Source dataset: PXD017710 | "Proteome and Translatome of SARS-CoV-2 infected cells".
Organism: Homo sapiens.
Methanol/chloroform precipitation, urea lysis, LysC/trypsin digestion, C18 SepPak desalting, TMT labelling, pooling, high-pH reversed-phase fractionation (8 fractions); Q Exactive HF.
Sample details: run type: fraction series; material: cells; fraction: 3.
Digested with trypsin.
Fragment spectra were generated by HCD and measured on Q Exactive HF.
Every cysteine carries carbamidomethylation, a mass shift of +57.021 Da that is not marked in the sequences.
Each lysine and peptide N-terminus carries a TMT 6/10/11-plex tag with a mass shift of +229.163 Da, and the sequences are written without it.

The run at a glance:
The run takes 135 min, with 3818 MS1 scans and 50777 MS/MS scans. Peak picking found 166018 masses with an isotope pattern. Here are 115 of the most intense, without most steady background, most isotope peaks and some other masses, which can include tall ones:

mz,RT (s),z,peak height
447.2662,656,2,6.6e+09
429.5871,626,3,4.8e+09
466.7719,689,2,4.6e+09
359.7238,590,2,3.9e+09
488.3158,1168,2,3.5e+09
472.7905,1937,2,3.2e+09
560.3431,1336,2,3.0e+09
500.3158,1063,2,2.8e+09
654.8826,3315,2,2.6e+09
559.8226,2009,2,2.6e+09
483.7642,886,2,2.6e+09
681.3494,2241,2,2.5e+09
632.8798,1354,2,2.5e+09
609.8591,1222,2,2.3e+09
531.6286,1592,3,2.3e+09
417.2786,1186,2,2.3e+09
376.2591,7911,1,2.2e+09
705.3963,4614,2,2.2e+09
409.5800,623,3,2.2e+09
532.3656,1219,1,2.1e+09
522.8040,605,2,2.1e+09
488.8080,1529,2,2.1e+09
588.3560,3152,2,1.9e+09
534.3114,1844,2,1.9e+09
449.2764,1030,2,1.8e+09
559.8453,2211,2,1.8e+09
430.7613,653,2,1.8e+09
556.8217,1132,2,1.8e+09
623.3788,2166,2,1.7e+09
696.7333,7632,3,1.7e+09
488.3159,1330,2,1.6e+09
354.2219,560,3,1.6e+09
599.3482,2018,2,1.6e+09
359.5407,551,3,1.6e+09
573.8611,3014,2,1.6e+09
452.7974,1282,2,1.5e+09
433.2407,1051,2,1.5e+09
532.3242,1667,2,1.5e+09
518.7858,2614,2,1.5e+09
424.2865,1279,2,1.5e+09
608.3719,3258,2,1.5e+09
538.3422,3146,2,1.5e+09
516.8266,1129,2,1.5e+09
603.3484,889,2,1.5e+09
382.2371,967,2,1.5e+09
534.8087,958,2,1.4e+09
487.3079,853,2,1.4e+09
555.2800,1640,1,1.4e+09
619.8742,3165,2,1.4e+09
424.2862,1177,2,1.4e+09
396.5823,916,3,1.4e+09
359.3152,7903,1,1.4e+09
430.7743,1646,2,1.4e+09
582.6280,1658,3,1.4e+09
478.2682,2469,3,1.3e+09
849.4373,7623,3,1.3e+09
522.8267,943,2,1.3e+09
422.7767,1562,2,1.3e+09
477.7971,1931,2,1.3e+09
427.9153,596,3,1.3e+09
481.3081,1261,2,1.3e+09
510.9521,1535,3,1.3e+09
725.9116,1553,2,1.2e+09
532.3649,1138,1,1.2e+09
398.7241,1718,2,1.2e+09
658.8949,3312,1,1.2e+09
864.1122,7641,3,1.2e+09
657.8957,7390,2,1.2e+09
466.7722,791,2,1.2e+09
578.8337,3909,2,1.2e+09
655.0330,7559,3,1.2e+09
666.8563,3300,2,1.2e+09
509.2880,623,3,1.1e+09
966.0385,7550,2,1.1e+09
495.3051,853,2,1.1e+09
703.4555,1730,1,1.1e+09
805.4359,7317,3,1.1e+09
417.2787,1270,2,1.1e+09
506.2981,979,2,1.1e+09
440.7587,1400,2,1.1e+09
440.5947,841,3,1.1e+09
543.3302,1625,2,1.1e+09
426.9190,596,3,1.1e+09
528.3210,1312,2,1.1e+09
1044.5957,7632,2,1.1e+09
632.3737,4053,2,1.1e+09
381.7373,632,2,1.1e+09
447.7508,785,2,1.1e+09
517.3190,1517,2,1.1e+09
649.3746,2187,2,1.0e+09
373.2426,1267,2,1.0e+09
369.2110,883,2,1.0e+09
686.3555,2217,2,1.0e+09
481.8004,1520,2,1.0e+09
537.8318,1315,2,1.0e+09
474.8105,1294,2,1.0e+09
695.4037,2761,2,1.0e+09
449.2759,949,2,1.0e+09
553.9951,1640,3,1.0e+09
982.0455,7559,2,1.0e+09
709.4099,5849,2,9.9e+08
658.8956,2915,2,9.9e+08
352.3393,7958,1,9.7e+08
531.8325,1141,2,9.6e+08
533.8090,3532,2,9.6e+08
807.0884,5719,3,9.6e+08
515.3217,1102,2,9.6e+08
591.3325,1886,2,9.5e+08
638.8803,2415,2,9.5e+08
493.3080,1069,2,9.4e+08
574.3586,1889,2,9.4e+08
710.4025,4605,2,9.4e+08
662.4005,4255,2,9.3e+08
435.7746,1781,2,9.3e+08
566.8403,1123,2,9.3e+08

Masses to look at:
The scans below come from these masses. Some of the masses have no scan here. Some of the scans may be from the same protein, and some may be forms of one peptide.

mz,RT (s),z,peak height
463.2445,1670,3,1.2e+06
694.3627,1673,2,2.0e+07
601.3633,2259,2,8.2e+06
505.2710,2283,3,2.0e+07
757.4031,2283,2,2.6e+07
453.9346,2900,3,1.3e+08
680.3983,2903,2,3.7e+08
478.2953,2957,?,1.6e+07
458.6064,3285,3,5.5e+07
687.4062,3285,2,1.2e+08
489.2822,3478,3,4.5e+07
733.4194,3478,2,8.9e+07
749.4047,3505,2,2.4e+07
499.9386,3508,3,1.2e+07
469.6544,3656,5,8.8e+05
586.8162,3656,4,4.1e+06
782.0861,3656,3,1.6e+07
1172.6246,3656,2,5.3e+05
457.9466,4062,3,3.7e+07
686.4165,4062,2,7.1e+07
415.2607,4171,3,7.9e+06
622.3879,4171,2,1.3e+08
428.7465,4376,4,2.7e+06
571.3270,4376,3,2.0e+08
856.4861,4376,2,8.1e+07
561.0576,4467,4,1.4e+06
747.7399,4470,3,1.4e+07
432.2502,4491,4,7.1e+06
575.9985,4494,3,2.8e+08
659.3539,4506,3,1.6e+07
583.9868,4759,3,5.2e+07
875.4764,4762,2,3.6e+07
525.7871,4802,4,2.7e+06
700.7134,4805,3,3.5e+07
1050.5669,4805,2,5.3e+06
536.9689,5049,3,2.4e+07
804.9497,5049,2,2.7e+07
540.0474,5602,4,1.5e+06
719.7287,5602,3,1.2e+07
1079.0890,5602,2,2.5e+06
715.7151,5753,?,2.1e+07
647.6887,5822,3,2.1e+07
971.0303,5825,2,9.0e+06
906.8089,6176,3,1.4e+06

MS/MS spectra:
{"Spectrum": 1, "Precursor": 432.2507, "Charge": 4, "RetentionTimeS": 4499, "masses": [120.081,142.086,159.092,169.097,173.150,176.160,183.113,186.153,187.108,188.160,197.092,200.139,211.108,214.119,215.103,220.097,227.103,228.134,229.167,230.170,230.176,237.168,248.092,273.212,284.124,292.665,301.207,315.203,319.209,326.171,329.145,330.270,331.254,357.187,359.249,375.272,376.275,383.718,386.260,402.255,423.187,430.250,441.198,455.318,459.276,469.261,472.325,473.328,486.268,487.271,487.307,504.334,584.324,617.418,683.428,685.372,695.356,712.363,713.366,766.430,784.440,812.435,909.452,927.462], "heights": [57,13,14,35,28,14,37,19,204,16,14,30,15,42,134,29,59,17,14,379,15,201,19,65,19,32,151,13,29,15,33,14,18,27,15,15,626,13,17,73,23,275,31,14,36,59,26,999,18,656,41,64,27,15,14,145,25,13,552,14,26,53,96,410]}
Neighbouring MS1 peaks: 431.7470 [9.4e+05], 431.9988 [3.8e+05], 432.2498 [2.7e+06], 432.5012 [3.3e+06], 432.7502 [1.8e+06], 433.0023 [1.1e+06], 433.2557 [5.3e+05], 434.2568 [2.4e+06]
Peptide call: AEGPEVDVNLPK (99%)
Source protein: Neuroblast differentiation-associated protein AHNAK (AHNAK, Q09666)
Assigned peaks:
y1 +K 376.275
y2 +P 473.328
y2 2+ 237.168
b1 +A 301.207
b2 +E 430.250
b3 +G 487.271
b4 +P 584.324
b5 +E 713.366
b6 +V 812.435
b7 +D 927.462
y1-NH3 359.249
y2-H2O 455.318
y4-NH3 683.428
b3-H2O 469.261
b5-H2O 695.356
b7-H2O 909.452
a1 273.212
a2 402.255
a3 459.276
a5 685.372
a6 784.440
internal VD-CO 187.108
internal NL-CO 200.139
internal VN 214.119
internal VD 215.103
internal PE 227.103
internal NL 228.134
internal EGP 284.124
internal PEV 326.171
internal DVN 329.145
internal PEVD 441.198
tag ion 230.170

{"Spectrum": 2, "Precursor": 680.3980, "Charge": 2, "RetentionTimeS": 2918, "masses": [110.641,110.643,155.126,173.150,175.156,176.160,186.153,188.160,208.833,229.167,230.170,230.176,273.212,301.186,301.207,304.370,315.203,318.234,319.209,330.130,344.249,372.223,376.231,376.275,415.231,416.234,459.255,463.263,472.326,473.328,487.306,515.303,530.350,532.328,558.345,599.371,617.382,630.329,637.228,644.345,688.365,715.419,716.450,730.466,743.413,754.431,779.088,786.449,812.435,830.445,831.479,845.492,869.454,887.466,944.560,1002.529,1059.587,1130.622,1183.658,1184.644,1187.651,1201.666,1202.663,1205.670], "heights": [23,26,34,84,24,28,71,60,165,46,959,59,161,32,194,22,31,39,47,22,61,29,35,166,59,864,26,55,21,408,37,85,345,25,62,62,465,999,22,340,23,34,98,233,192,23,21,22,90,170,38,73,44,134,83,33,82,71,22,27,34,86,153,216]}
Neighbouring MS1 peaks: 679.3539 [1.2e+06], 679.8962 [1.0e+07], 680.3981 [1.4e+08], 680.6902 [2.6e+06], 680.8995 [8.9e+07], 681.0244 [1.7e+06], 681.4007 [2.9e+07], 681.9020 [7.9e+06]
Peptide call: ADVDISGPK (99%)
Source protein: Neuroblast differentiation-associated protein AHNAK (AHNAK, Q09666)
Assigned peaks:
y1 +K 376.275
y2 +P 473.328
y3 +G 530.350
y4 +S 617.382
y5 +I 730.466
y6 +D 845.492
y7 +V 944.560
y8 +D 1059.587
b1 +A 301.207
b2 +D 416.234
b3 +V 515.303
b4 +D 630.329
b5 +I 743.413
b6 +S 830.445
b7 +G 887.466
y4-H2O 599.371
b6-H2O 812.435
b7-H2O 869.454
a1 273.212
a3 487.306
a5 715.419
internal DVD 330.130
tag ion 230.170

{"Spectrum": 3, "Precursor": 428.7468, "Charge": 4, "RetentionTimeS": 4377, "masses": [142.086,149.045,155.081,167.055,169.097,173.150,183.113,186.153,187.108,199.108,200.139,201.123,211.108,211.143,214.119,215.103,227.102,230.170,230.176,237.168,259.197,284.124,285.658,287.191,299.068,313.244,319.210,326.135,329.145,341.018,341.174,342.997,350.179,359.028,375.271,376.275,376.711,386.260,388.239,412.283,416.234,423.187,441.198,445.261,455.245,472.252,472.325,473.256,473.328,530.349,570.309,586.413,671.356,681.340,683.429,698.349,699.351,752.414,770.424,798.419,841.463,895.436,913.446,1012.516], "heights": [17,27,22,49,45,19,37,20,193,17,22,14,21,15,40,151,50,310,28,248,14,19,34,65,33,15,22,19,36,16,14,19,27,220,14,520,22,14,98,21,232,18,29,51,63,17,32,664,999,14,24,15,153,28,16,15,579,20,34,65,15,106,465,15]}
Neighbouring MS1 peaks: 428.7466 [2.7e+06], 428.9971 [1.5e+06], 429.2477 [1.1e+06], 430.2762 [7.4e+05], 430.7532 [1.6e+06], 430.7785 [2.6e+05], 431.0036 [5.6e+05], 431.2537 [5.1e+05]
Peptide call: GEGPEVDVNLPK (99%)
Source protein: Neuroblast differentiation-associated protein AHNAK (AHNAK, Q09666)
Assigned peaks:
y1 +K 376.275
y2 +P 473.328
y2 2+ 237.168
y3 +L 586.413
b1 +G 287.191
b2 +E 416.234
b3 +G 473.256
b4 +P 570.309
b5 +E 699.351
b6 +V 798.419
b7 +D 913.446
b8 +V 1012.516
y4-NH3 683.429
b3-H2O 455.245
b5-H2O 681.340
b7-H2O 895.436
a1 259.197
a2 388.239
a3 445.261
a5 671.356
a6 770.424
internal GP 155.081
internal VD-CO 187.108
internal PE-CO 199.108
internal LP 211.143
internal VN 214.119
internal VD 215.103
internal PE 227.102
internal EGP 284.124
internal DVN 329.145
internal PEVD 441.198
tag ion 230.170

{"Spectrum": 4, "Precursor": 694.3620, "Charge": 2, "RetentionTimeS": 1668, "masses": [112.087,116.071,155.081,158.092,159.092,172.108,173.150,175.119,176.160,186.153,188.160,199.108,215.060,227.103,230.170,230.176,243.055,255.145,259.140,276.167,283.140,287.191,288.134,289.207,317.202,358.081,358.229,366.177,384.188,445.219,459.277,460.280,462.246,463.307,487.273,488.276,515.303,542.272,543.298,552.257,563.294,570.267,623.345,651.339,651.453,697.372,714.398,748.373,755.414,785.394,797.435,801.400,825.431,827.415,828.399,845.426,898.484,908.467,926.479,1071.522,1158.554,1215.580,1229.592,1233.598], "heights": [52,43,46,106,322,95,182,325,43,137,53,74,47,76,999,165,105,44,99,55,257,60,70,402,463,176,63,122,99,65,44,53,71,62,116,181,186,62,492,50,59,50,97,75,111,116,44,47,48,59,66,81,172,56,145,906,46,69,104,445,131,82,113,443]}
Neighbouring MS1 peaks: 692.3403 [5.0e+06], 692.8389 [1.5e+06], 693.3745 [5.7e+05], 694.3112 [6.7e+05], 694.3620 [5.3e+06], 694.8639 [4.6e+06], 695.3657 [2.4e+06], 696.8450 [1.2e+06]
Peptide call: SPEPGQTWTR (99%)
Source protein: Neuroblast differentiation-associated protein AHNAK (AHNAK, Q09666)
Assigned peaks:
y1 +R 175.119
y2 +T 276.167
y3 +W 462.246
y4 +T 563.294
y6 +GQ 748.373
y7 +P 845.426
y9 +PE 1071.522
b1 +S 317.202
b3 +PE 543.298
b5 +PG 697.372
b6 +Q 825.431
b7 +T 926.479
y1-NH3 158.092
y2-NH3 259.140
y3-NH3 445.219
y6-NH3 2+ 366.177
y7-H2O 827.415
y7-NH3 828.399
b7-H2O 908.467
a1 289.207
a3 515.303
a6 797.435
a7 898.484
internal PG 155.081
internal PE-CO 199.108
internal PE 227.103
internal PGQ 283.140
internal TW 288.134
internal PGQT 384.188
internal PGQTW 570.267
Imm-R-NH3 112.087
Imm-W 159.092
tag ion 230.170

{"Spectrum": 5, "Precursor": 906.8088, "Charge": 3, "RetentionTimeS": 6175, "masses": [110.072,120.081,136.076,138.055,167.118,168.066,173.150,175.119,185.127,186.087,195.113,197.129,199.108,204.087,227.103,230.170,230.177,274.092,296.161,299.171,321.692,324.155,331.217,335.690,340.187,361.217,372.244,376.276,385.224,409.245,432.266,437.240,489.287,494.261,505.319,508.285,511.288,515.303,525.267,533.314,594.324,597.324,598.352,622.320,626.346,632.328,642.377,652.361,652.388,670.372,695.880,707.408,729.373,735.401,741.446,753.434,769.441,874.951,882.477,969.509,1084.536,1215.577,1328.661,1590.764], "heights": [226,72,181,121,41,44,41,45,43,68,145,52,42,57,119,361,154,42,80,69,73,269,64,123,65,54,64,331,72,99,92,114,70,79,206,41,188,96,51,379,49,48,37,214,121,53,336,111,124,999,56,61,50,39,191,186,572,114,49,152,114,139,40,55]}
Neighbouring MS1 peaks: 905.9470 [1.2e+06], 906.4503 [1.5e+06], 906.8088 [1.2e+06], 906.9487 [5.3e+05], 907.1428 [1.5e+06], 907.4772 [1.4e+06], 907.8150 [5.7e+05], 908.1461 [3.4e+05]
Peptide call: TTTHVPPELGQIMDSETFEK (99%)
Source protein: CAAX prenyl protease 1 homolog (ZMPSTE24, O75844)
Assigned peaks:
y1 +K 376.276
y2 +E 505.319
y3 +F 652.388
y4 +T 753.434
y5 +E 882.477
y6 +S 969.509
y7 +D 1084.536
y8 +M 1215.577
y9 +I 1328.661
y17 3+ 729.373
b1 +T 331.217
b2 +T 432.266
b3 +T 533.314
b4 +H 670.372
b4 2+ 335.690
b5 +V 769.441
b5 2+ 385.224
b11 2+ 695.880
b3-H2O 515.303
b4-H2O 652.361
a4 642.377
a5 741.446
internal PP-CO 167.118
internal GQ 186.087
internal PP 195.113
internal VP 197.129
internal PE-CO 199.108
internal PE 227.103
internal LGQ 299.171
internal PPE 324.155
internal PEL 340.187
internal PPEL 437.240
internal PPELG 494.261
internal PELGQ 525.267
internal PPELGQ 622.320
Imm-H 110.072
Imm-F 120.081
tag ion 230.170

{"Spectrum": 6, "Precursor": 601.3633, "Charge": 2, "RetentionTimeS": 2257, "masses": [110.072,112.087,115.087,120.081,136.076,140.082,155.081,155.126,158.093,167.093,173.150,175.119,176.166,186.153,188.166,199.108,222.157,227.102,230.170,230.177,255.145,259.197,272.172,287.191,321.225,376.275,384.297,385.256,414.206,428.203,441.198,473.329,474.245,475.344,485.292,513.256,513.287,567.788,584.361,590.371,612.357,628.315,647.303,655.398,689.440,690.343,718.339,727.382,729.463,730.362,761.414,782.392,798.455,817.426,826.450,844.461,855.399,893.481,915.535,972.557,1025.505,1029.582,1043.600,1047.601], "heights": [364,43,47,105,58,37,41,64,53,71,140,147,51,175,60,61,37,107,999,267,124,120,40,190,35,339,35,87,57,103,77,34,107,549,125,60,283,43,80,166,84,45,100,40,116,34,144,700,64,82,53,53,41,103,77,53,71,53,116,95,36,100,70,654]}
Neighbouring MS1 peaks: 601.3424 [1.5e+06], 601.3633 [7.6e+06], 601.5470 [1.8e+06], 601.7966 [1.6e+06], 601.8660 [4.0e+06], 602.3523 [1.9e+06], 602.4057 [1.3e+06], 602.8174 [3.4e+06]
Peptide call: GPEVDVK (95%)
Source protein: Neuroblast differentiation-associated protein AHNAK (AHNAK, Q09666)
Assigned peaks:
y1 +K 376.275
y2 +V 475.344
y3 +D 590.371
y4 +V 689.440
y6 +PE 915.535
b1 +G 287.191
b3 +PE 513.287
b4 +V 612.357
b5 +D 727.382
b6 +V 826.450
a1 259.197
a3 485.292
a4 584.361
a6 798.455
internal PEVD 441.198
tag ion 230.170

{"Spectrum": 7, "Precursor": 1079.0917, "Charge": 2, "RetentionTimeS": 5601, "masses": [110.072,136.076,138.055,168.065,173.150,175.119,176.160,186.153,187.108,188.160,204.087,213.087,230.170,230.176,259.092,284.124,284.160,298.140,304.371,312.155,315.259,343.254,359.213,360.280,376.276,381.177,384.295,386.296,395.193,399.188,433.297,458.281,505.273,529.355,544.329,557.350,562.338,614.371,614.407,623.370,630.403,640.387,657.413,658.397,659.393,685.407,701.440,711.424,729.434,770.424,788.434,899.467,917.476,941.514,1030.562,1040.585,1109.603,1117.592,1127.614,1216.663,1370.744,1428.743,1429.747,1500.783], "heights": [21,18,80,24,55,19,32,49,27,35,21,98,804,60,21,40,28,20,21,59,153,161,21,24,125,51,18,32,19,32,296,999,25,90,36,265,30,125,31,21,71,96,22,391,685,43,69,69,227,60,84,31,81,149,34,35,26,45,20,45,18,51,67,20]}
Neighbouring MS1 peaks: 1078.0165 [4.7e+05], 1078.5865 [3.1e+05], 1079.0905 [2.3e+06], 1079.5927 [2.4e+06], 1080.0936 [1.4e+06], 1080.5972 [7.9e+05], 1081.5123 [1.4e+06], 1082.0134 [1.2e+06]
Peptide call: IDVTAPDVSIEEPEGK (99%)
Source protein: Neuroblast differentiation-associated protein AHNAK (AHNAK, Q09666)
Assigned peaks:
y1 +K 376.276
y2 +G 433.297
y3 +E 562.338
y4 +P 659.393
y5 +E 788.434
y6 +E 917.476
y7 +I 1030.562
y8 +S 1117.592
y9 +V 1216.663
y11 +PD 1428.743
b1 +I 343.254
b2 +D 458.281
b3 +V 557.350
b4 +T 658.397
b5 +A 729.434
b7 +PD 941.514
b8 +V 1040.585
b9 +S 1127.614
y3-H2O 544.329
y5-H2O 770.424
y6-H2O 899.467
b4-H2O 640.387
b5-H2O 711.424
b9-H2O 1109.603
a1 315.259
a3 529.355
a4 630.403
a5 701.440
internal VS 187.108
internal PD 213.087
internal EE 259.092
internal APD 284.124
internal PDV 312.155
internal PDVS 399.188
tag ion 230.170
y11 isotope 1429.747

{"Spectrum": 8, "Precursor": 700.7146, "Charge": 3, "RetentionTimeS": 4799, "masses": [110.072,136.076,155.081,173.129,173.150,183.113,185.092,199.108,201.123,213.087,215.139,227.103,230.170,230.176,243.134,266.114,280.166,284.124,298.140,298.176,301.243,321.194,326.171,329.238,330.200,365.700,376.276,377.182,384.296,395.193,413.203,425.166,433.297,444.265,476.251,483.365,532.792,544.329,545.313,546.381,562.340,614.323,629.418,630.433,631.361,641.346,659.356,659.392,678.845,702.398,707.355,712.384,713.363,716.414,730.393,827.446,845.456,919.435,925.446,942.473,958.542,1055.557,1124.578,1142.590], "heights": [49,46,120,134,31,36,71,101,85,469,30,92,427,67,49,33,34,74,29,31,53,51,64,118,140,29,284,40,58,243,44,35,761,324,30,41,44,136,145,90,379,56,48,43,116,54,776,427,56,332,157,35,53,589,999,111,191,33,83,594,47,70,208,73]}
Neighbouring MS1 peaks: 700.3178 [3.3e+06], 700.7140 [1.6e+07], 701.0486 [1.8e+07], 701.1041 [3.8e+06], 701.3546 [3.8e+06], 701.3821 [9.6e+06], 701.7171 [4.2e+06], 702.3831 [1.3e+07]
Peptide call: VDTNAPDLSLEGPEGK (99%)
Source protein: Neuroblast differentiation-associated protein AHNAK (AHNAK, Q09666)
Assigned peaks:
y1 +K 376.276
y2 +G 433.297
y3 +E 562.340
y4 +P 659.392
y4 2+ 330.200
y5 +G 716.414
y6 +E 845.456
y7 +L 958.542
b1 +V 329.238
b2 +D 444.265
b3 +T 545.313
b4 +N 659.356
b5 +A 730.393
b6 +P 827.446
b7 +D 942.473
b8 +L 1055.557
b9 +S 1142.590
y3-H2O 544.329
y4-H2O 2+ 321.194
b4-H2O 641.346
b5-H2O 712.384
b5-NH3 713.363
b7-NH3 925.446
b9-H2O 1124.578
a1 301.243
a4 631.361
a5 702.398
internal GP 155.081
internal LS-CO 173.129
internal LS-H2O 183.113
internal PD-CO 185.092
internal PE-CO 199.108
internal LS 201.123
internal PD 213.087
internal LE-CO 215.139
internal PE 227.103
internal LE 243.134
internal APD 284.124
internal PDL 326.171
internal PDLS 413.203
tag ion 230.170

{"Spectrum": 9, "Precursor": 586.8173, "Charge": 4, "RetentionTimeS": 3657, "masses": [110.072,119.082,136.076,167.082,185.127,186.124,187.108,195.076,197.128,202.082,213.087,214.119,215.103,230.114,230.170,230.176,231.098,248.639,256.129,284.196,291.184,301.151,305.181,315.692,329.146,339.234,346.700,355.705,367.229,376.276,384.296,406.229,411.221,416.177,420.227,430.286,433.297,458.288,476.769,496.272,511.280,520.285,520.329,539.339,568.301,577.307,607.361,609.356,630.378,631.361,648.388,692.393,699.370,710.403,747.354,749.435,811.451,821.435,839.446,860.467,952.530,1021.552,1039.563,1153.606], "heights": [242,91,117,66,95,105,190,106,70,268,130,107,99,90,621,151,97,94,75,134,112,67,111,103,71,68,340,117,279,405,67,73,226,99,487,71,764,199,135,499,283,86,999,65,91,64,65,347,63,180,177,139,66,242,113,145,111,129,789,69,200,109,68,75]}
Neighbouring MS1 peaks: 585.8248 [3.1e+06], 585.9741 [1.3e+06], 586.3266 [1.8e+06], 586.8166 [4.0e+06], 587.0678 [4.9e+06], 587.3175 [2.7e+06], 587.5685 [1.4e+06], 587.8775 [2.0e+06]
Peptide call: HELTEISNVDVETQSGK (99%)
Source protein: Neuroblast differentiation-associated protein AHNAK (AHNAK, Q09666)
Assigned peaks:
y1 +K 376.276
y2 +G 433.297
y3 +S 520.329
y4 +Q 648.388
y5 +T 749.435
b1 +H 367.229
b2 +E 496.272
b2 2+ 248.639
b3 +L 609.356
b3 2+ 305.181
b4 +T 710.403
b4 2+ 355.705
b5 +E 839.446
b5 2+ 420.227
b6 +I 952.530
b6 2+ 476.769
b7 +S 1039.563
b7 2+ 520.285
b8 +N 1153.606
b8 2+ 577.307
y4-H2O 630.378
y4-NH3 631.361
y4-H2O 2+ 315.692
y6-H2O 860.467
b4-H2O 692.393
b4-H2O 2+ 346.700
b5-H2O 821.435
b5-H2O 2+ 411.221
b7-H2O 1021.552
b7-H2O 2+ 511.280
b8-H2O 2+ 568.301
a1 339.234
a5 811.451
internal NV-CO 186.124
internal VD-CO 187.108
internal SN 202.082
internal TE-H2O 213.087
internal NV 214.119
internal VD 215.103
internal TQ 230.114
internal TE 231.098
internal SNV 301.151
internal NVD 329.146
internal SNVD 416.177
Imm-H 110.072
tag ion 230.170

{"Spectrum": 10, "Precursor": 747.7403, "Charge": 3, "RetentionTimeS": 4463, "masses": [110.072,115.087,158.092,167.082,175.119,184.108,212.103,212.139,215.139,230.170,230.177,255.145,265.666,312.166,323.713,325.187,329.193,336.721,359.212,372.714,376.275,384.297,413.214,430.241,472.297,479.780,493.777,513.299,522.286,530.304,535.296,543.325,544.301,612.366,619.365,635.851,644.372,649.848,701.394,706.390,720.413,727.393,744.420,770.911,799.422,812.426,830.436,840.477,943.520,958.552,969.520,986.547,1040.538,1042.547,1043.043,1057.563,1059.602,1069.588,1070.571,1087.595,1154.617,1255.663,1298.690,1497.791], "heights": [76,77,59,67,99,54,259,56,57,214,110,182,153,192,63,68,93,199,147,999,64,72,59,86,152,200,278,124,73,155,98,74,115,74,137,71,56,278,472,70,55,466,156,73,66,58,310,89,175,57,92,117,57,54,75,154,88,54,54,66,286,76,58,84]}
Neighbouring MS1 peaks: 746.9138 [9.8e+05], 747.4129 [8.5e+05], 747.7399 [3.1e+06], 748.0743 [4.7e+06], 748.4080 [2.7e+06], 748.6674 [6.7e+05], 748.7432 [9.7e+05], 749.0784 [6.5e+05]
Peptide call: GSRVDIETPNLEGTLTGPR (99%)
Source protein: Neuroblast differentiation-associated protein AHNAK (AHNAK, Q09666)
Assigned peaks:
y1 +R 175.119
y3 +GP 329.193
y4 +T 430.241
y5 +L 543.325
y6 +T 644.372
y7 +G 701.394
y8 +E 830.436
y9 +L 943.520
y10 +N 1057.563
y11 +P 1154.617
y12 +T 1255.663
y14 +IE 1497.791
b3 2+ +GSR 265.666
b5 +VD 744.420
b5 2+ 372.714
b7 +IE 986.547
b7 2+ 493.777
b8 +T 1087.595
b8 2+ 544.301
b10 +PN 1298.690
b10 2+ 649.848
b11 2+ +L 706.390
b12 2+ +E 770.911
b13 2+ +G 799.422
y1-NH3 158.092
y2-NH3 255.145
y3-NH3 312.166
y4-NH3 413.214
y8-H2O 812.426
y10-NH3 1040.538
b3-NH3 513.299
b4-NH3 612.366
b5-NH3 727.393
b6-NH3 840.477
b7-NH3 969.520
b8-H2O 1069.588
b8-NH3 1070.571
b8-H2O 2+ 535.296
a7 958.552
a8 1059.602
internal PN-CO 184.108
internal PN 212.103
internal TL 215.139
internal PNL 325.187
tag ion 230.170

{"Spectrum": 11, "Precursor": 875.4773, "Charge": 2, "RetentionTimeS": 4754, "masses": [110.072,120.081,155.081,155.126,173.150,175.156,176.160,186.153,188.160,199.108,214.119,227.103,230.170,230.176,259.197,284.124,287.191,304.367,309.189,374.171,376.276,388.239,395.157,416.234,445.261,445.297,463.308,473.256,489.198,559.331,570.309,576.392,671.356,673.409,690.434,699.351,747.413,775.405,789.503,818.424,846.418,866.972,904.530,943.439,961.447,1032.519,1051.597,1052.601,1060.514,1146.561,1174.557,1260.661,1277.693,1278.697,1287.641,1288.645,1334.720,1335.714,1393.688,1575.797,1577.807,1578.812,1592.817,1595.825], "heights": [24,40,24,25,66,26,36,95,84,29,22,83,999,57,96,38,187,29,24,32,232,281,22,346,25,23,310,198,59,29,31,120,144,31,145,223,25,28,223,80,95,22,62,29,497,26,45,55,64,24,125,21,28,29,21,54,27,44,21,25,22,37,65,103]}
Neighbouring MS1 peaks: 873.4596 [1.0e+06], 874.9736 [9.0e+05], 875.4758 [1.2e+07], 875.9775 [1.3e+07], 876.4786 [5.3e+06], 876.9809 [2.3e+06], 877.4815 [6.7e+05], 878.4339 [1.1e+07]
Peptide call: GEGPEFDVNLSK (99%)
Source protein: Neuroblast differentiation-associated protein AHNAK (AHNAK, Q09666)
Assigned peaks:
y1 +K 376.276
y2 +S 463.308
y3 +L 576.392
y4 +N 690.434
y5 +V 789.503
y6 +D 904.530
y7 +F 1051.597
y9 +PE 1277.693
y10 +G 1334.720
b1 +G 287.191
b2 +E 416.234
b3 +G 473.256
b4 +P 570.309
b5 +E 699.351
b6 +F 846.418
b7 +D 961.447
b8 +V 1060.514
b9 +N 1174.557
b10 +L 1287.641
y2-H2O 445.297
y4-NH3 673.409
y9-NH3 1260.661
b7-H2O 943.439
a1 259.197
a2 388.239
a3 445.261
a5 671.356
a6 818.424
a8 1032.519
a9 1146.561
internal GP 155.081
internal PE-CO 199.108
internal VN 214.119
internal PE 227.103
internal EGP 284.124
internal PEF 374.171
internal PEFD 489.198
Imm-F 120.081
tag ion 230.170
y7 isotope 1052.601
y9 isotope 1278.697

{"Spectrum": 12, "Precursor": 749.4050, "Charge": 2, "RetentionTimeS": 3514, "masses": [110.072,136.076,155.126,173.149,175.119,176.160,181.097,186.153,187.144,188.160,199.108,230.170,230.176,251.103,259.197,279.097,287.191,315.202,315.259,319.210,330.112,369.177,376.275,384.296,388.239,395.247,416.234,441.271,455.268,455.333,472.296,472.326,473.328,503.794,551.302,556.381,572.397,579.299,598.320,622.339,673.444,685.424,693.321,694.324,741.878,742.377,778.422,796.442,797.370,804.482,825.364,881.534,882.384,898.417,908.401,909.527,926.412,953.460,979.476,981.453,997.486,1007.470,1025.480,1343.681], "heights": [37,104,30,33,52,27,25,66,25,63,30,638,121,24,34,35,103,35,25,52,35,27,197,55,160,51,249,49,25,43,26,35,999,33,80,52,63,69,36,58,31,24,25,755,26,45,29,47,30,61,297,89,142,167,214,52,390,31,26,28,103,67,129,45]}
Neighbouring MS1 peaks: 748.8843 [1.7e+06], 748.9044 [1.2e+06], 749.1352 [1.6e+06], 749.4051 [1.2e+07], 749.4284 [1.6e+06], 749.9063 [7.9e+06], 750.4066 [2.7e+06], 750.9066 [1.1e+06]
Peptide call: GEYDMTVPK (99%)
Source protein: Neuroblast differentiation-associated protein AHNAK (AHNAK, Q09666)
Assigned peaks:
y1 +K 376.275
y2 +P 473.328
y3 +V 572.397
y4 +T 673.444
y5 +M 804.482
b1 +G 287.191
b2 +E 416.234
b3 +Y 579.299
b4 +D 694.324
b5 +M 825.364
b6 +T 926.412
b7 +V 1025.480
b6-H2O 908.401
b7-H2O 1007.470
a1 259.197
a2 388.239
a3 551.302
a5 797.370
a6 898.417
a7 997.486
internal YD-CO 251.103
internal YD 279.097
Imm-Y 136.076
tag ion 230.170

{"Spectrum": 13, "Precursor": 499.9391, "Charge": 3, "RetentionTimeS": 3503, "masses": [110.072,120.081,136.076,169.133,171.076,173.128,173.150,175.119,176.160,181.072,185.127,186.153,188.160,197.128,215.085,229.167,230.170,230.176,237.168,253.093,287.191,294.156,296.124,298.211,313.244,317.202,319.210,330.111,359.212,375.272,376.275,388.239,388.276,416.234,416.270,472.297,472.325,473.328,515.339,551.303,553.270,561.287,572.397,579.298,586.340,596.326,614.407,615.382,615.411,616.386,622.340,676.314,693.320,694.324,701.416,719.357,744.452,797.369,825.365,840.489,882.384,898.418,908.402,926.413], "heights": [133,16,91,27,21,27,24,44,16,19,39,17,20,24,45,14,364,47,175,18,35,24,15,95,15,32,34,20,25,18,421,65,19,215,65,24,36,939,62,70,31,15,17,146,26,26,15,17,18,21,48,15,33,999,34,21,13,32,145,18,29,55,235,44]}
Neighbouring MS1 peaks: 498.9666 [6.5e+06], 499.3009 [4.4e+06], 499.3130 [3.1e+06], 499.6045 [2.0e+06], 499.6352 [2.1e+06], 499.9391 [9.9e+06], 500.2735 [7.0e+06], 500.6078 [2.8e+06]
The same neutral mass as scan 12, in a different charge state and at about the same time. Recurring here: scan 12's b2, b3, b4, b5, b6, y1, y2 and y3.
Peptide call: GEYDMTVPK (99%)
Source protein: Neuroblast differentiation-associated protein AHNAK (AHNAK, Q09666)
Assigned peaks:
y1 +K 376.275
y2 +P 473.328
y2 2+ 237.168
y3 +V 572.397
b1 +G 287.191
b2 +E 416.234
b3 +Y 579.298
b4 +D 694.324
b5 +M 825.365
b6 +T 926.413
b3-H2O 561.287
b4-H2O 676.314
b6-H2O 908.402
a2 388.239
a3 551.303
a5 797.369
a6 898.418
internal VP-CO 169.133
internal VP 197.128
Imm-Y 136.076
tag ion 230.170

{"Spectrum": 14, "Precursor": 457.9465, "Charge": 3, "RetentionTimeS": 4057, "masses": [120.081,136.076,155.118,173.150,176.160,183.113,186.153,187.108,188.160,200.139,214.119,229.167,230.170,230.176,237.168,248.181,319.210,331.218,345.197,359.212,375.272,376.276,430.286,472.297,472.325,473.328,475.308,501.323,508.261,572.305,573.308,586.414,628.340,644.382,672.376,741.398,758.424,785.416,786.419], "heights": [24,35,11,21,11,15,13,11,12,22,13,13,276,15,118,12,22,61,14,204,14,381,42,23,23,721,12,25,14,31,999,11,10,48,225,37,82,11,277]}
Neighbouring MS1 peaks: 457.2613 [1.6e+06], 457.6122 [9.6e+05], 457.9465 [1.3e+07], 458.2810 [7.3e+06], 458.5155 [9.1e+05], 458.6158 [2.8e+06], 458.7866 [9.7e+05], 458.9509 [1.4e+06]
Against scan 3, this peptide measures about 340.14 Da lighter. Recurring here: that scan's y1, y2, y2 2+ and y3. Shifted by that mass: scan 3's b5 to 359.212 (b1 here), b7 to 573.308 (b3 here), b8 to 672.376 (b4 here).
Peptide call: EVDVNLPK (99%)
Source protein: Neuroblast differentiation-associated protein AHNAK (AHNAK, Q09666)
Assigned peaks:
y1 +K 376.276
y2 +P 473.328
y2 2+ 237.168
y3 +L 586.414
b1 +E 359.212
b3 +VD 573.308
b4 +V 672.376
b5 +N 786.419
a1 331.218
a2 430.286
a4 644.382
a5 758.424
internal VN 214.119
tag ion 230.170

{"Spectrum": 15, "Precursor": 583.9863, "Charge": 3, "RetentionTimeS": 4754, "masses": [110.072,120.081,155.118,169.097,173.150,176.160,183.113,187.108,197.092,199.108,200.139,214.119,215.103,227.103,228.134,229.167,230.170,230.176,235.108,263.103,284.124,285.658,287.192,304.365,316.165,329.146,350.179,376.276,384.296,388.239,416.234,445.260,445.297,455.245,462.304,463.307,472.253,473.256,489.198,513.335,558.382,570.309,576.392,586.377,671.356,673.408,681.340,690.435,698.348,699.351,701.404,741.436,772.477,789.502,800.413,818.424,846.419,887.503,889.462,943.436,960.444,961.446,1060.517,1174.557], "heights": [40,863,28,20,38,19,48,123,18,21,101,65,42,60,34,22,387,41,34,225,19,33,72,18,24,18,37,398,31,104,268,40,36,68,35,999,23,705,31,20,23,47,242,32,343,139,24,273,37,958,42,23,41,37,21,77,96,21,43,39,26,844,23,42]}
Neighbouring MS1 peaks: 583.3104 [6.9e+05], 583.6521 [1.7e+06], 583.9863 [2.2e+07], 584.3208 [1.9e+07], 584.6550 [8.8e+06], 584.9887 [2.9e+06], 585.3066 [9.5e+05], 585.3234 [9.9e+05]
The same neutral mass as scan 11, in a different charge state and at about the same time. Recurring here: scan 11's b7, b8, b9, y1, y2, y3, y4 and y5.
Peptide call: GEGPEFDVNLSK (99%)
Source protein: Neuroblast differentiation-associated protein AHNAK (AHNAK, Q09666)
Assigned peaks:
y1 +K 376.276
y2 +S 463.307
y3 +L 576.392
y4 +N 690.435
y5 +V 789.502
b1 +G 287.192
b2 +E 416.234
b3 +G 473.256
b4 +P 570.309
b5 +E 699.351
b6 +F 846.419
b7 +D 961.446
b8 +V 1060.517
b9 +N 1174.557
y2-H2O 445.297
y3-H2O 558.382
y4-NH3 673.408
y5-NH3 772.477
y6-NH3 887.503
b3-H2O 455.245
b5-H2O 681.340
b7-H2O 943.436
a2 388.239
a3 445.260
a5 671.356
a6 818.424
internal DV-CO 187.108
internal PE-CO 199.108
internal NL-CO 200.139
internal VN 214.119
internal DV 215.103
internal PE 227.103
internal NL 228.134
internal FD-CO 235.108
internal FD 263.103
internal EGP 284.124
internal DVN 329.146
internal PEFD 489.198
Imm-F 120.081
tag ion 230.170

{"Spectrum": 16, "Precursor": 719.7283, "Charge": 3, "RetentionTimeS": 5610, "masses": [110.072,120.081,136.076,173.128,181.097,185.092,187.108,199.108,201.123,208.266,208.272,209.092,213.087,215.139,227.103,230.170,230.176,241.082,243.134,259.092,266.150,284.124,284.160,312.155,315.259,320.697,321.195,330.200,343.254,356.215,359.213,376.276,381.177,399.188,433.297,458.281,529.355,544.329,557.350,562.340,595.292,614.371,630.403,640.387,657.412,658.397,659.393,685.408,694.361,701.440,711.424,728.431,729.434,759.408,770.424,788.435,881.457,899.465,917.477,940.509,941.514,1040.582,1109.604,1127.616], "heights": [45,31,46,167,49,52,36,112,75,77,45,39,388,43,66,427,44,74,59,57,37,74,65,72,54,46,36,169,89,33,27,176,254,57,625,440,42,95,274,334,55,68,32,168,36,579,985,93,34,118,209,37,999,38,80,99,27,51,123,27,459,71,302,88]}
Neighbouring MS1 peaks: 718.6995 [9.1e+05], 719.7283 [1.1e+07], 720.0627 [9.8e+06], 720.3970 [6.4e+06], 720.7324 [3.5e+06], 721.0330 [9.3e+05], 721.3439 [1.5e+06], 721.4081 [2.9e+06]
The same neutral mass as scan 7, at another charge and at about the same time. Recurring here: scan 7's b8, b9, y1, y2, y3, y4, y5 and y6.
Peptide call: IDVTAPDVSIEEPEGK (99%)
Source protein: Neuroblast differentiation-associated protein AHNAK (AHNAK, Q09666)
Assigned peaks:
y1 +K 376.276
y2 +G 433.297
y3 +E 562.340
y4 +P 659.393
y4 2+ 330.200
y5 +E 788.435
y6 +E 917.477
b1 +I 343.254
b2 +D 458.281
b3 +V 557.350
b4 +T 658.397
b5 +A 729.434
b7 +PD 941.514
b8 +V 1040.582
b9 +S 1127.616
y3-H2O 544.329
y4-H2O 2+ 321.195
y5-H2O 770.424
y6-H2O 899.465
b4-H2O 640.387
b5-H2O 711.424
b9-H2O 1109.604
a1 315.259
a3 529.355
a4 630.403
a5 701.440
internal VT-CO 173.128
internal PD-CO 185.092
internal VS 187.108
internal EP-CO 199.108
internal VT 201.123
internal EP-H2O 209.092
internal PD 213.087
internal IE-CO 215.139
internal EP 227.103
internal EE-H2O 241.082
internal IE 243.134
internal EE 259.092
internal APD 284.124
internal PDV 312.155
internal PDVS 399.188
tag ion 230.170

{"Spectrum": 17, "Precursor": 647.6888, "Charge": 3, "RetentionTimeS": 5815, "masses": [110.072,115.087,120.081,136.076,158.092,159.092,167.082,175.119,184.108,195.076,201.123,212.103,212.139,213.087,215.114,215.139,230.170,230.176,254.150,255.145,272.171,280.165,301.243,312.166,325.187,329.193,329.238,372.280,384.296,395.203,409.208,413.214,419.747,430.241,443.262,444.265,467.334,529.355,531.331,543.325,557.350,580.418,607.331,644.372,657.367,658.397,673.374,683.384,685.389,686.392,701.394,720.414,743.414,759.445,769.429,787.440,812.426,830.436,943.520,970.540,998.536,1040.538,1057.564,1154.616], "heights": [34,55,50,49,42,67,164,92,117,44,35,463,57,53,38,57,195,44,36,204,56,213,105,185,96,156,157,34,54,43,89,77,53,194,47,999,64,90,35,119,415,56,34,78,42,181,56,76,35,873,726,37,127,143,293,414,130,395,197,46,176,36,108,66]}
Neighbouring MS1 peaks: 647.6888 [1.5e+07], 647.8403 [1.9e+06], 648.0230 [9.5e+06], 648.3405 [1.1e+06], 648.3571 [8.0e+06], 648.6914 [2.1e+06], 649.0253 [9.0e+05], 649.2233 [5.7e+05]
Compared with scan 10, the neutral mass is about 300.15 Da lighter. Shared peaks include scan 10's y4, y5, y6, y7, y8, y9, y10 and y11. Moved by the same mass: scan 10's b5 to 444.265 (b2 here), b7 to 686.392 (b4 here), b8 to 787.440 (b5 here), b10 to 998.536 (b7 here).
Peptide call: VDIETPNLEGTLTGPR (99%)
Source protein: Neuroblast differentiation-associated protein AHNAK (AHNAK, Q09666)
Assigned peaks:
y1 +R 175.119
y2 +P 272.171
y3 +G 329.193
y4 +T 430.241
y5 +L 543.325
y6 +T 644.372
y7 +G 701.394
y8 +E 830.436
y9 +L 943.520
y10 +N 1057.564
y11 +P 1154.616
b1 +V 329.238
b2 +D 444.265
b3 +I 557.350
b4 +E 686.392
b5 +T 787.440
b7 +PN 998.536
y1-NH3 158.092
y2-NH3 255.145
y3-NH3 312.166
y4-NH3 413.214
y7-H2O 683.384
y8-H2O 812.426
y10-NH3 1040.538
b5-H2O 769.429
a1 301.243
a3 529.355
a4 658.397
a5 759.445
a7 970.540
internal PN-CO 184.108
internal PN 212.103
internal TL 215.139
internal PNL 325.187
tag ion 230.170

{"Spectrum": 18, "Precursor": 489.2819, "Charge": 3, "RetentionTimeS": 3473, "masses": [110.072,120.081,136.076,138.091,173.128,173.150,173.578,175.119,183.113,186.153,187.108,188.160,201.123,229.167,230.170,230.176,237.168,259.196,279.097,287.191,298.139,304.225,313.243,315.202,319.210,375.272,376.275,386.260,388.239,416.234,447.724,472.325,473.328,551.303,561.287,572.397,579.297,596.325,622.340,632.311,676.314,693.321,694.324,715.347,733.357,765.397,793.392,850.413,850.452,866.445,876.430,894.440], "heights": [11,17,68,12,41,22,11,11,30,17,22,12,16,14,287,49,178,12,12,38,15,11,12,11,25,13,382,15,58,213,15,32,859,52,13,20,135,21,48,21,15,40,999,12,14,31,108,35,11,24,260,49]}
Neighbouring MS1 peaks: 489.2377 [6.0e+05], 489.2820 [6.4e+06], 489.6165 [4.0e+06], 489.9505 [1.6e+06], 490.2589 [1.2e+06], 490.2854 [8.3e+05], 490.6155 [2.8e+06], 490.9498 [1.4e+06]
Peptide call: GEYDVTVPK (99%)
Source protein: Neuroblast differentiation-associated protein AHNAK (AHNAK, Q09666)
Assigned peaks:
y1 +K 376.275
y2 +P 473.328
y2 2+ 237.168
y3 +V 572.397
b1 +G 287.191
b2 +E 416.234
b3 +Y 579.297
b4 +D 694.324
b5 +V 793.392
b6 +T 894.440
b3-H2O 561.287
b4-H2O 676.314
b6-H2O 876.430
a1 259.196
a2 388.239
a3 551.303
a5 765.397
a6 866.445
internal VT-CO 173.128
internal VT-H2O 183.113
internal VT 201.123
internal YD 279.097
Imm-Y 136.076
tag ion 230.170

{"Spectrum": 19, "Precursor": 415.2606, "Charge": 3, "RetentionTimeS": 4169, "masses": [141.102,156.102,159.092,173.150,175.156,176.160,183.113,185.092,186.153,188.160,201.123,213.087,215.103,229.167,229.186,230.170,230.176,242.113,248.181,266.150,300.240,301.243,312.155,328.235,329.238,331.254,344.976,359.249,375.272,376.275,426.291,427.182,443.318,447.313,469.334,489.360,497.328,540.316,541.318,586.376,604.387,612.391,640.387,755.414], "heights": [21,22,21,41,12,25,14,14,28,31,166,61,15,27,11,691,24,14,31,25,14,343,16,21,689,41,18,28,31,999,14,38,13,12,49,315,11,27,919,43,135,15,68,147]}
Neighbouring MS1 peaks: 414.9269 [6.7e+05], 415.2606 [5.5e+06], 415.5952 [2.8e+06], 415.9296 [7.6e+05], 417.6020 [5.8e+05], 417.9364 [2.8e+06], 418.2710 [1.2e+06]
Peptide call: VPDVDIK (99%)
Source protein: Neuroblast differentiation-associated protein AHNAK (AHNAK, Q09666) (or a close relative)
Assigned peaks:
y1 +K 376.275
y2 +I 489.360
y3 +D 604.387
b1 +V 329.238
b2 +P 426.291
b3 +D 541.318
b4 +V 640.387
b5 +D 755.414
y1-NH3 359.249
y3-H2O 586.376
a1 301.243
a4 612.391
internal PD-CO 185.092
internal PD 213.087
internal DV 215.103
internal PDV 312.155
internal PDVD 427.182
tag ion 230.170

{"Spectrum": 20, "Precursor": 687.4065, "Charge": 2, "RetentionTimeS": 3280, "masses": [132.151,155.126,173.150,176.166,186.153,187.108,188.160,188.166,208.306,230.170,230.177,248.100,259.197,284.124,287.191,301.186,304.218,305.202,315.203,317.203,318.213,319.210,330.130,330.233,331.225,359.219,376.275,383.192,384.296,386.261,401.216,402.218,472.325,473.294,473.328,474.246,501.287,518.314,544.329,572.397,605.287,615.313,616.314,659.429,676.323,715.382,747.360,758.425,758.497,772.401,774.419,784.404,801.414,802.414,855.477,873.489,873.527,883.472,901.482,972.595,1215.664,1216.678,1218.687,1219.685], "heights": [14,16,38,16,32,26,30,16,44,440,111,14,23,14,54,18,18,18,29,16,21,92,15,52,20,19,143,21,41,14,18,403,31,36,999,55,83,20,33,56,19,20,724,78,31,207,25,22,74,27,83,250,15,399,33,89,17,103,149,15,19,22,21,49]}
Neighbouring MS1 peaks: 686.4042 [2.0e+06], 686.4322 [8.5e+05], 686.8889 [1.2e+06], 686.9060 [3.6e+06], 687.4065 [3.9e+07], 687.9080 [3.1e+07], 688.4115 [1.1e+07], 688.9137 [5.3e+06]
Peptide call: GDVDVSVPK (99%)
Source protein: Neuroblast differentiation-associated protein AHNAK (AHNAK, Q09666)
Assigned peaks:
y1 +K 376.275
y2 +P 473.328
y3 +V 572.397
y4 +S 659.429
y5 +V 758.497
y6 +D 873.527
y7 +V 972.595
b1 +G 287.191
b2 +D 402.218
b3 +V 501.287
b4 +D 616.314
b5 +V 715.382
b6 +S 802.414
b7 +V 901.482
b6-H2O 784.404
b7-H2O 883.472
a1 259.197
a3 473.294
a6 774.419
a7 873.489
internal VS 187.108
internal DVD 330.130
tag ion 230.170

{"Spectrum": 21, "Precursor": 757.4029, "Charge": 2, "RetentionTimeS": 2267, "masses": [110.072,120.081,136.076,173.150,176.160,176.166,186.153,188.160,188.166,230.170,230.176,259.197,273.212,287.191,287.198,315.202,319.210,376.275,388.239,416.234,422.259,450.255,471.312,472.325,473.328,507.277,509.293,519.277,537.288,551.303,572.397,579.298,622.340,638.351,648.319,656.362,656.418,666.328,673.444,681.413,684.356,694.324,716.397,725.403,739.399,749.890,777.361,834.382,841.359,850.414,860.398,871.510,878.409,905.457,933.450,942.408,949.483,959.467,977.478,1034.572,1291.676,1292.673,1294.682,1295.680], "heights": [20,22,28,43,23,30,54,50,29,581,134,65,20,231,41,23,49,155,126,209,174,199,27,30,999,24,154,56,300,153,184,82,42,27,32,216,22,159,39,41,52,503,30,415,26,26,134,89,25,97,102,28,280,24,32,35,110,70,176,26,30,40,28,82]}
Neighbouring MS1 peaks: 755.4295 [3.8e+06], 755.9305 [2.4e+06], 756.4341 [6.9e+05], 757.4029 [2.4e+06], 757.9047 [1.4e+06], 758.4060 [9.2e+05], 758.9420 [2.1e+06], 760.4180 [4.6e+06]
Against scan 13, this peptide measures about 16.00 Da heavier. The peaks in common include scan 13's b1, b2, b3, b4, y1, y2 and y3. Shifted by that mass: that scan's b5 to 841.359, b6 to 942.408.
Peptide call: GEYDM(ox)TVPK (99%)
Source protein: Neuroblast differentiation-associated protein AHNAK (AHNAK, Q09666)
Assigned peaks:
y1 +K 376.275
y2 +P 473.328
y3 +V 572.397
y4 +T 673.444
b1 +G 287.191
b2 +E 416.234
b3 +Y 579.298
b4 +D 694.324
b5 +M(ox) 841.359
b6 +T 942.408
y4-NH3 656.418
y6-CH4SO 871.510
y7-CH4SO 1034.572
b5-CH4SO 777.361
b6-CH4SO 878.409
b7-CH4SO 977.478
a1 259.197
a2 388.239
a3 551.303
a4 666.328
prec-CH4SO 2+ 725.403
Imm-Y 136.076
tag ion 230.170

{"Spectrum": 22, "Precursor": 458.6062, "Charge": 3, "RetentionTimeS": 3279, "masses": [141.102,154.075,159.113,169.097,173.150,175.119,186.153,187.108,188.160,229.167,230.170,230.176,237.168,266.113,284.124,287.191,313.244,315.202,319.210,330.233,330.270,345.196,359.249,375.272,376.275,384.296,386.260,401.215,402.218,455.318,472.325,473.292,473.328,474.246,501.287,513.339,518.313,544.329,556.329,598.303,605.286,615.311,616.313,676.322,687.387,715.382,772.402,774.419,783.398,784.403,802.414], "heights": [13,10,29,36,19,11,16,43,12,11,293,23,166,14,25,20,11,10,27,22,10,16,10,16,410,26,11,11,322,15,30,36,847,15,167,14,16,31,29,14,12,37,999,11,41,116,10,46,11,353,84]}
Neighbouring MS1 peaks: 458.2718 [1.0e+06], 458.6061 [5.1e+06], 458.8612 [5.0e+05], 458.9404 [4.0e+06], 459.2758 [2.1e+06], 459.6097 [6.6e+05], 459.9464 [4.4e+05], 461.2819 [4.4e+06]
Same neutral mass as scan 20, in a different charge state and at about the same time. Recurring here: that scan's b1, b2, b3, b4, b5, b6, y1 and y2.
Peptide call: GDVDVSVPK (99%)
Source protein: Neuroblast differentiation-associated protein AHNAK (AHNAK, Q09666)
Assigned peaks:
y1 +K 376.275
y2 +P 473.328
y2 2+ 237.168
b1 +G 287.191
b2 +D 402.218
b3 +V 501.287
b4 +D 616.313
b5 +V 715.382
b6 +S 802.414
y1-NH3 359.249
y2-H2O 455.318
b4-H2O 598.303
b6-H2O 784.403
a3 473.292
a5 687.387
a6 774.419
internal VS-CO 159.113
internal VS-H2O 169.097
internal VS 187.108
tag ion 230.170

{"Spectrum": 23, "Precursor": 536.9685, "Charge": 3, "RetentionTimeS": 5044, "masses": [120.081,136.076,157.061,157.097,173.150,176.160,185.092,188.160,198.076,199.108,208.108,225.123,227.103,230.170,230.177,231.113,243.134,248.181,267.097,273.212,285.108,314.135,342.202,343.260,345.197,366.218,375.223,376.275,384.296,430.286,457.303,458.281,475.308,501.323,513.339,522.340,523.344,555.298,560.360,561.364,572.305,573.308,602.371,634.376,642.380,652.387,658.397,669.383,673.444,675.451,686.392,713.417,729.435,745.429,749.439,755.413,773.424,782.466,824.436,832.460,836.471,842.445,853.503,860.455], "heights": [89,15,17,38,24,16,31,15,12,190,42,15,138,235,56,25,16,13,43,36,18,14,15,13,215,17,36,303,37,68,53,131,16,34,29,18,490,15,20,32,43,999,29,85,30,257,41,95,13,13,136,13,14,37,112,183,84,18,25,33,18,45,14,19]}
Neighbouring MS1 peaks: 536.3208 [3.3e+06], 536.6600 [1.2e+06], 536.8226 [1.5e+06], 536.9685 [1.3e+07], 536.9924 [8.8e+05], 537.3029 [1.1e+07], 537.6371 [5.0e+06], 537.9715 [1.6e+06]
Peptide call: DIDISSPEFK (99%)
Source protein: Neuroblast differentiation-associated protein AHNAK (AHNAK, Q09666)
Assigned peaks:
y1 +K 376.275
y2 +F 523.344
y3 +E 652.387
y4 +P 749.439
y4 2+ 375.223
y5 +S 836.471
b1 +D 345.197
b2 +I 458.281
b3 +D 573.308
b4 +I 686.392
b5 +S 773.424
b6 +S 860.455
y3-H2O 634.376
y4-H2O 2+ 366.218
b3-H2O 555.298
b5-H2O 755.413
b6-H2O 842.445
a2 430.286
a4 658.397
a5 745.429
a6 832.460
internal SP-CO 157.097
internal SP 185.092
internal PE-CO 199.108
internal PE 227.103
internal SPE 314.135
internal IDI 342.202
Imm-F 120.081
tag ion 230.170

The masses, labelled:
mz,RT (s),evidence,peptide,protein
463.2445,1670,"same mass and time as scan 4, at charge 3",SPEPGQTWTR,AHNAK
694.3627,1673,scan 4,SPEPGQTWTR,AHNAK
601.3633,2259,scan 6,GPEVDVK,AHNAK
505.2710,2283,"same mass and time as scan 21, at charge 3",GEYDM(ox)TVPK,AHNAK
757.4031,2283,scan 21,GEYDM(ox)TVPK,AHNAK
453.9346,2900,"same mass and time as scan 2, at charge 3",ADVDISGPK,AHNAK
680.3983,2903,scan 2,ADVDISGPK,AHNAK
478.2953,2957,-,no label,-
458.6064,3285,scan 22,GDVDVSVPK,AHNAK
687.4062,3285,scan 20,GDVDVSVPK,AHNAK
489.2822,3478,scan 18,GEYDVTVPK,AHNAK
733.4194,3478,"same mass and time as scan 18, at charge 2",GEYDVTVPK,AHNAK
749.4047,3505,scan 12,GEYDMTVPK,AHNAK
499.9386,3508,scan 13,GEYDMTVPK,AHNAK
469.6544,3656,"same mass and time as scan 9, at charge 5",HELTEISNVDVETQSGK,AHNAK
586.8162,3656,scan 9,HELTEISNVDVETQSGK,AHNAK
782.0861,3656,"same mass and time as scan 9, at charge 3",HELTEISNVDVETQSGK,AHNAK
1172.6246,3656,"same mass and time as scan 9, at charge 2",HELTEISNVDVETQSGK,AHNAK
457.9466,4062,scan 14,EVDVNLPK,AHNAK
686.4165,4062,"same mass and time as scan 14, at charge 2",EVDVNLPK,AHNAK
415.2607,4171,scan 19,VPDVDIK,AHNAK (or a close relative)
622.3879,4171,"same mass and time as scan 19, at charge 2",VPDVDIK,AHNAK (or a close relative)
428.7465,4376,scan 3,GEGPEVDVNLPK,AHNAK
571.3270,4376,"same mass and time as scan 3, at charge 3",GEGPEVDVNLPK,AHNAK
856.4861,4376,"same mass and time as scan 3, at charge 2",GEGPEVDVNLPK,AHNAK
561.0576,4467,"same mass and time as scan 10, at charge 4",GSRVDIETPNLEGTLTGPR,AHNAK
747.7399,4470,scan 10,GSRVDIETPNLEGTLTGPR,AHNAK
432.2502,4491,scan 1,AEGPEVDVNLPK,AHNAK
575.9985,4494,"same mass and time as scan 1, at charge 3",AEGPEVDVNLPK,AHNAK
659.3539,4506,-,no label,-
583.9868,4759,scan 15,GEGPEFDVNLSK,AHNAK
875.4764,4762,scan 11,GEGPEFDVNLSK,AHNAK
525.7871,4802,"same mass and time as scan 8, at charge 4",VDTNAPDLSLEGPEGK,AHNAK
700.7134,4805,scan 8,VDTNAPDLSLEGPEGK,AHNAK
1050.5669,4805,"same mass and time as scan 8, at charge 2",VDTNAPDLSLEGPEGK,AHNAK
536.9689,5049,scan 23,DIDISSPEFK,AHNAK
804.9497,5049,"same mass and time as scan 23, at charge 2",DIDISSPEFK,AHNAK
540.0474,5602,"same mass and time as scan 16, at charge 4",IDVTAPDVSIEEPEGK,AHNAK
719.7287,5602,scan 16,IDVTAPDVSIEEPEGK,AHNAK
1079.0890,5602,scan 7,IDVTAPDVSIEEPEGK,AHNAK
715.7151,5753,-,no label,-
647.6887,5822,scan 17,VDIETPNLEGTLTGPR,AHNAK
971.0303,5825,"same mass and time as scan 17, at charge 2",VDIETPNLEGTLTGPR,AHNAK
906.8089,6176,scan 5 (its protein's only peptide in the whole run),TTTHVPPELGQIMDSETFEK,ZMPSTE24 (rests on one peptide)

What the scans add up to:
- Scans 1, 2, 3, 4, 6, 7, 8, 9, 10, 11, 12, 13, 14, 15, 16, 17, 18, 19, 20, 21, 22 and 23: 17 peptides of Neuroblast differentiation-associated protein AHNAK (AHNAK, Q09666). These scans cover residues 93-102, 172-181, 187-203, 538-556, 713-721, 764-800, 962-970, 1013-1024, 1034-1049, 1141-1152, 1211-1219, 1354-1360 and 1399-1405 of its 5890 residues. 1 of the peptides could also come from a close relative.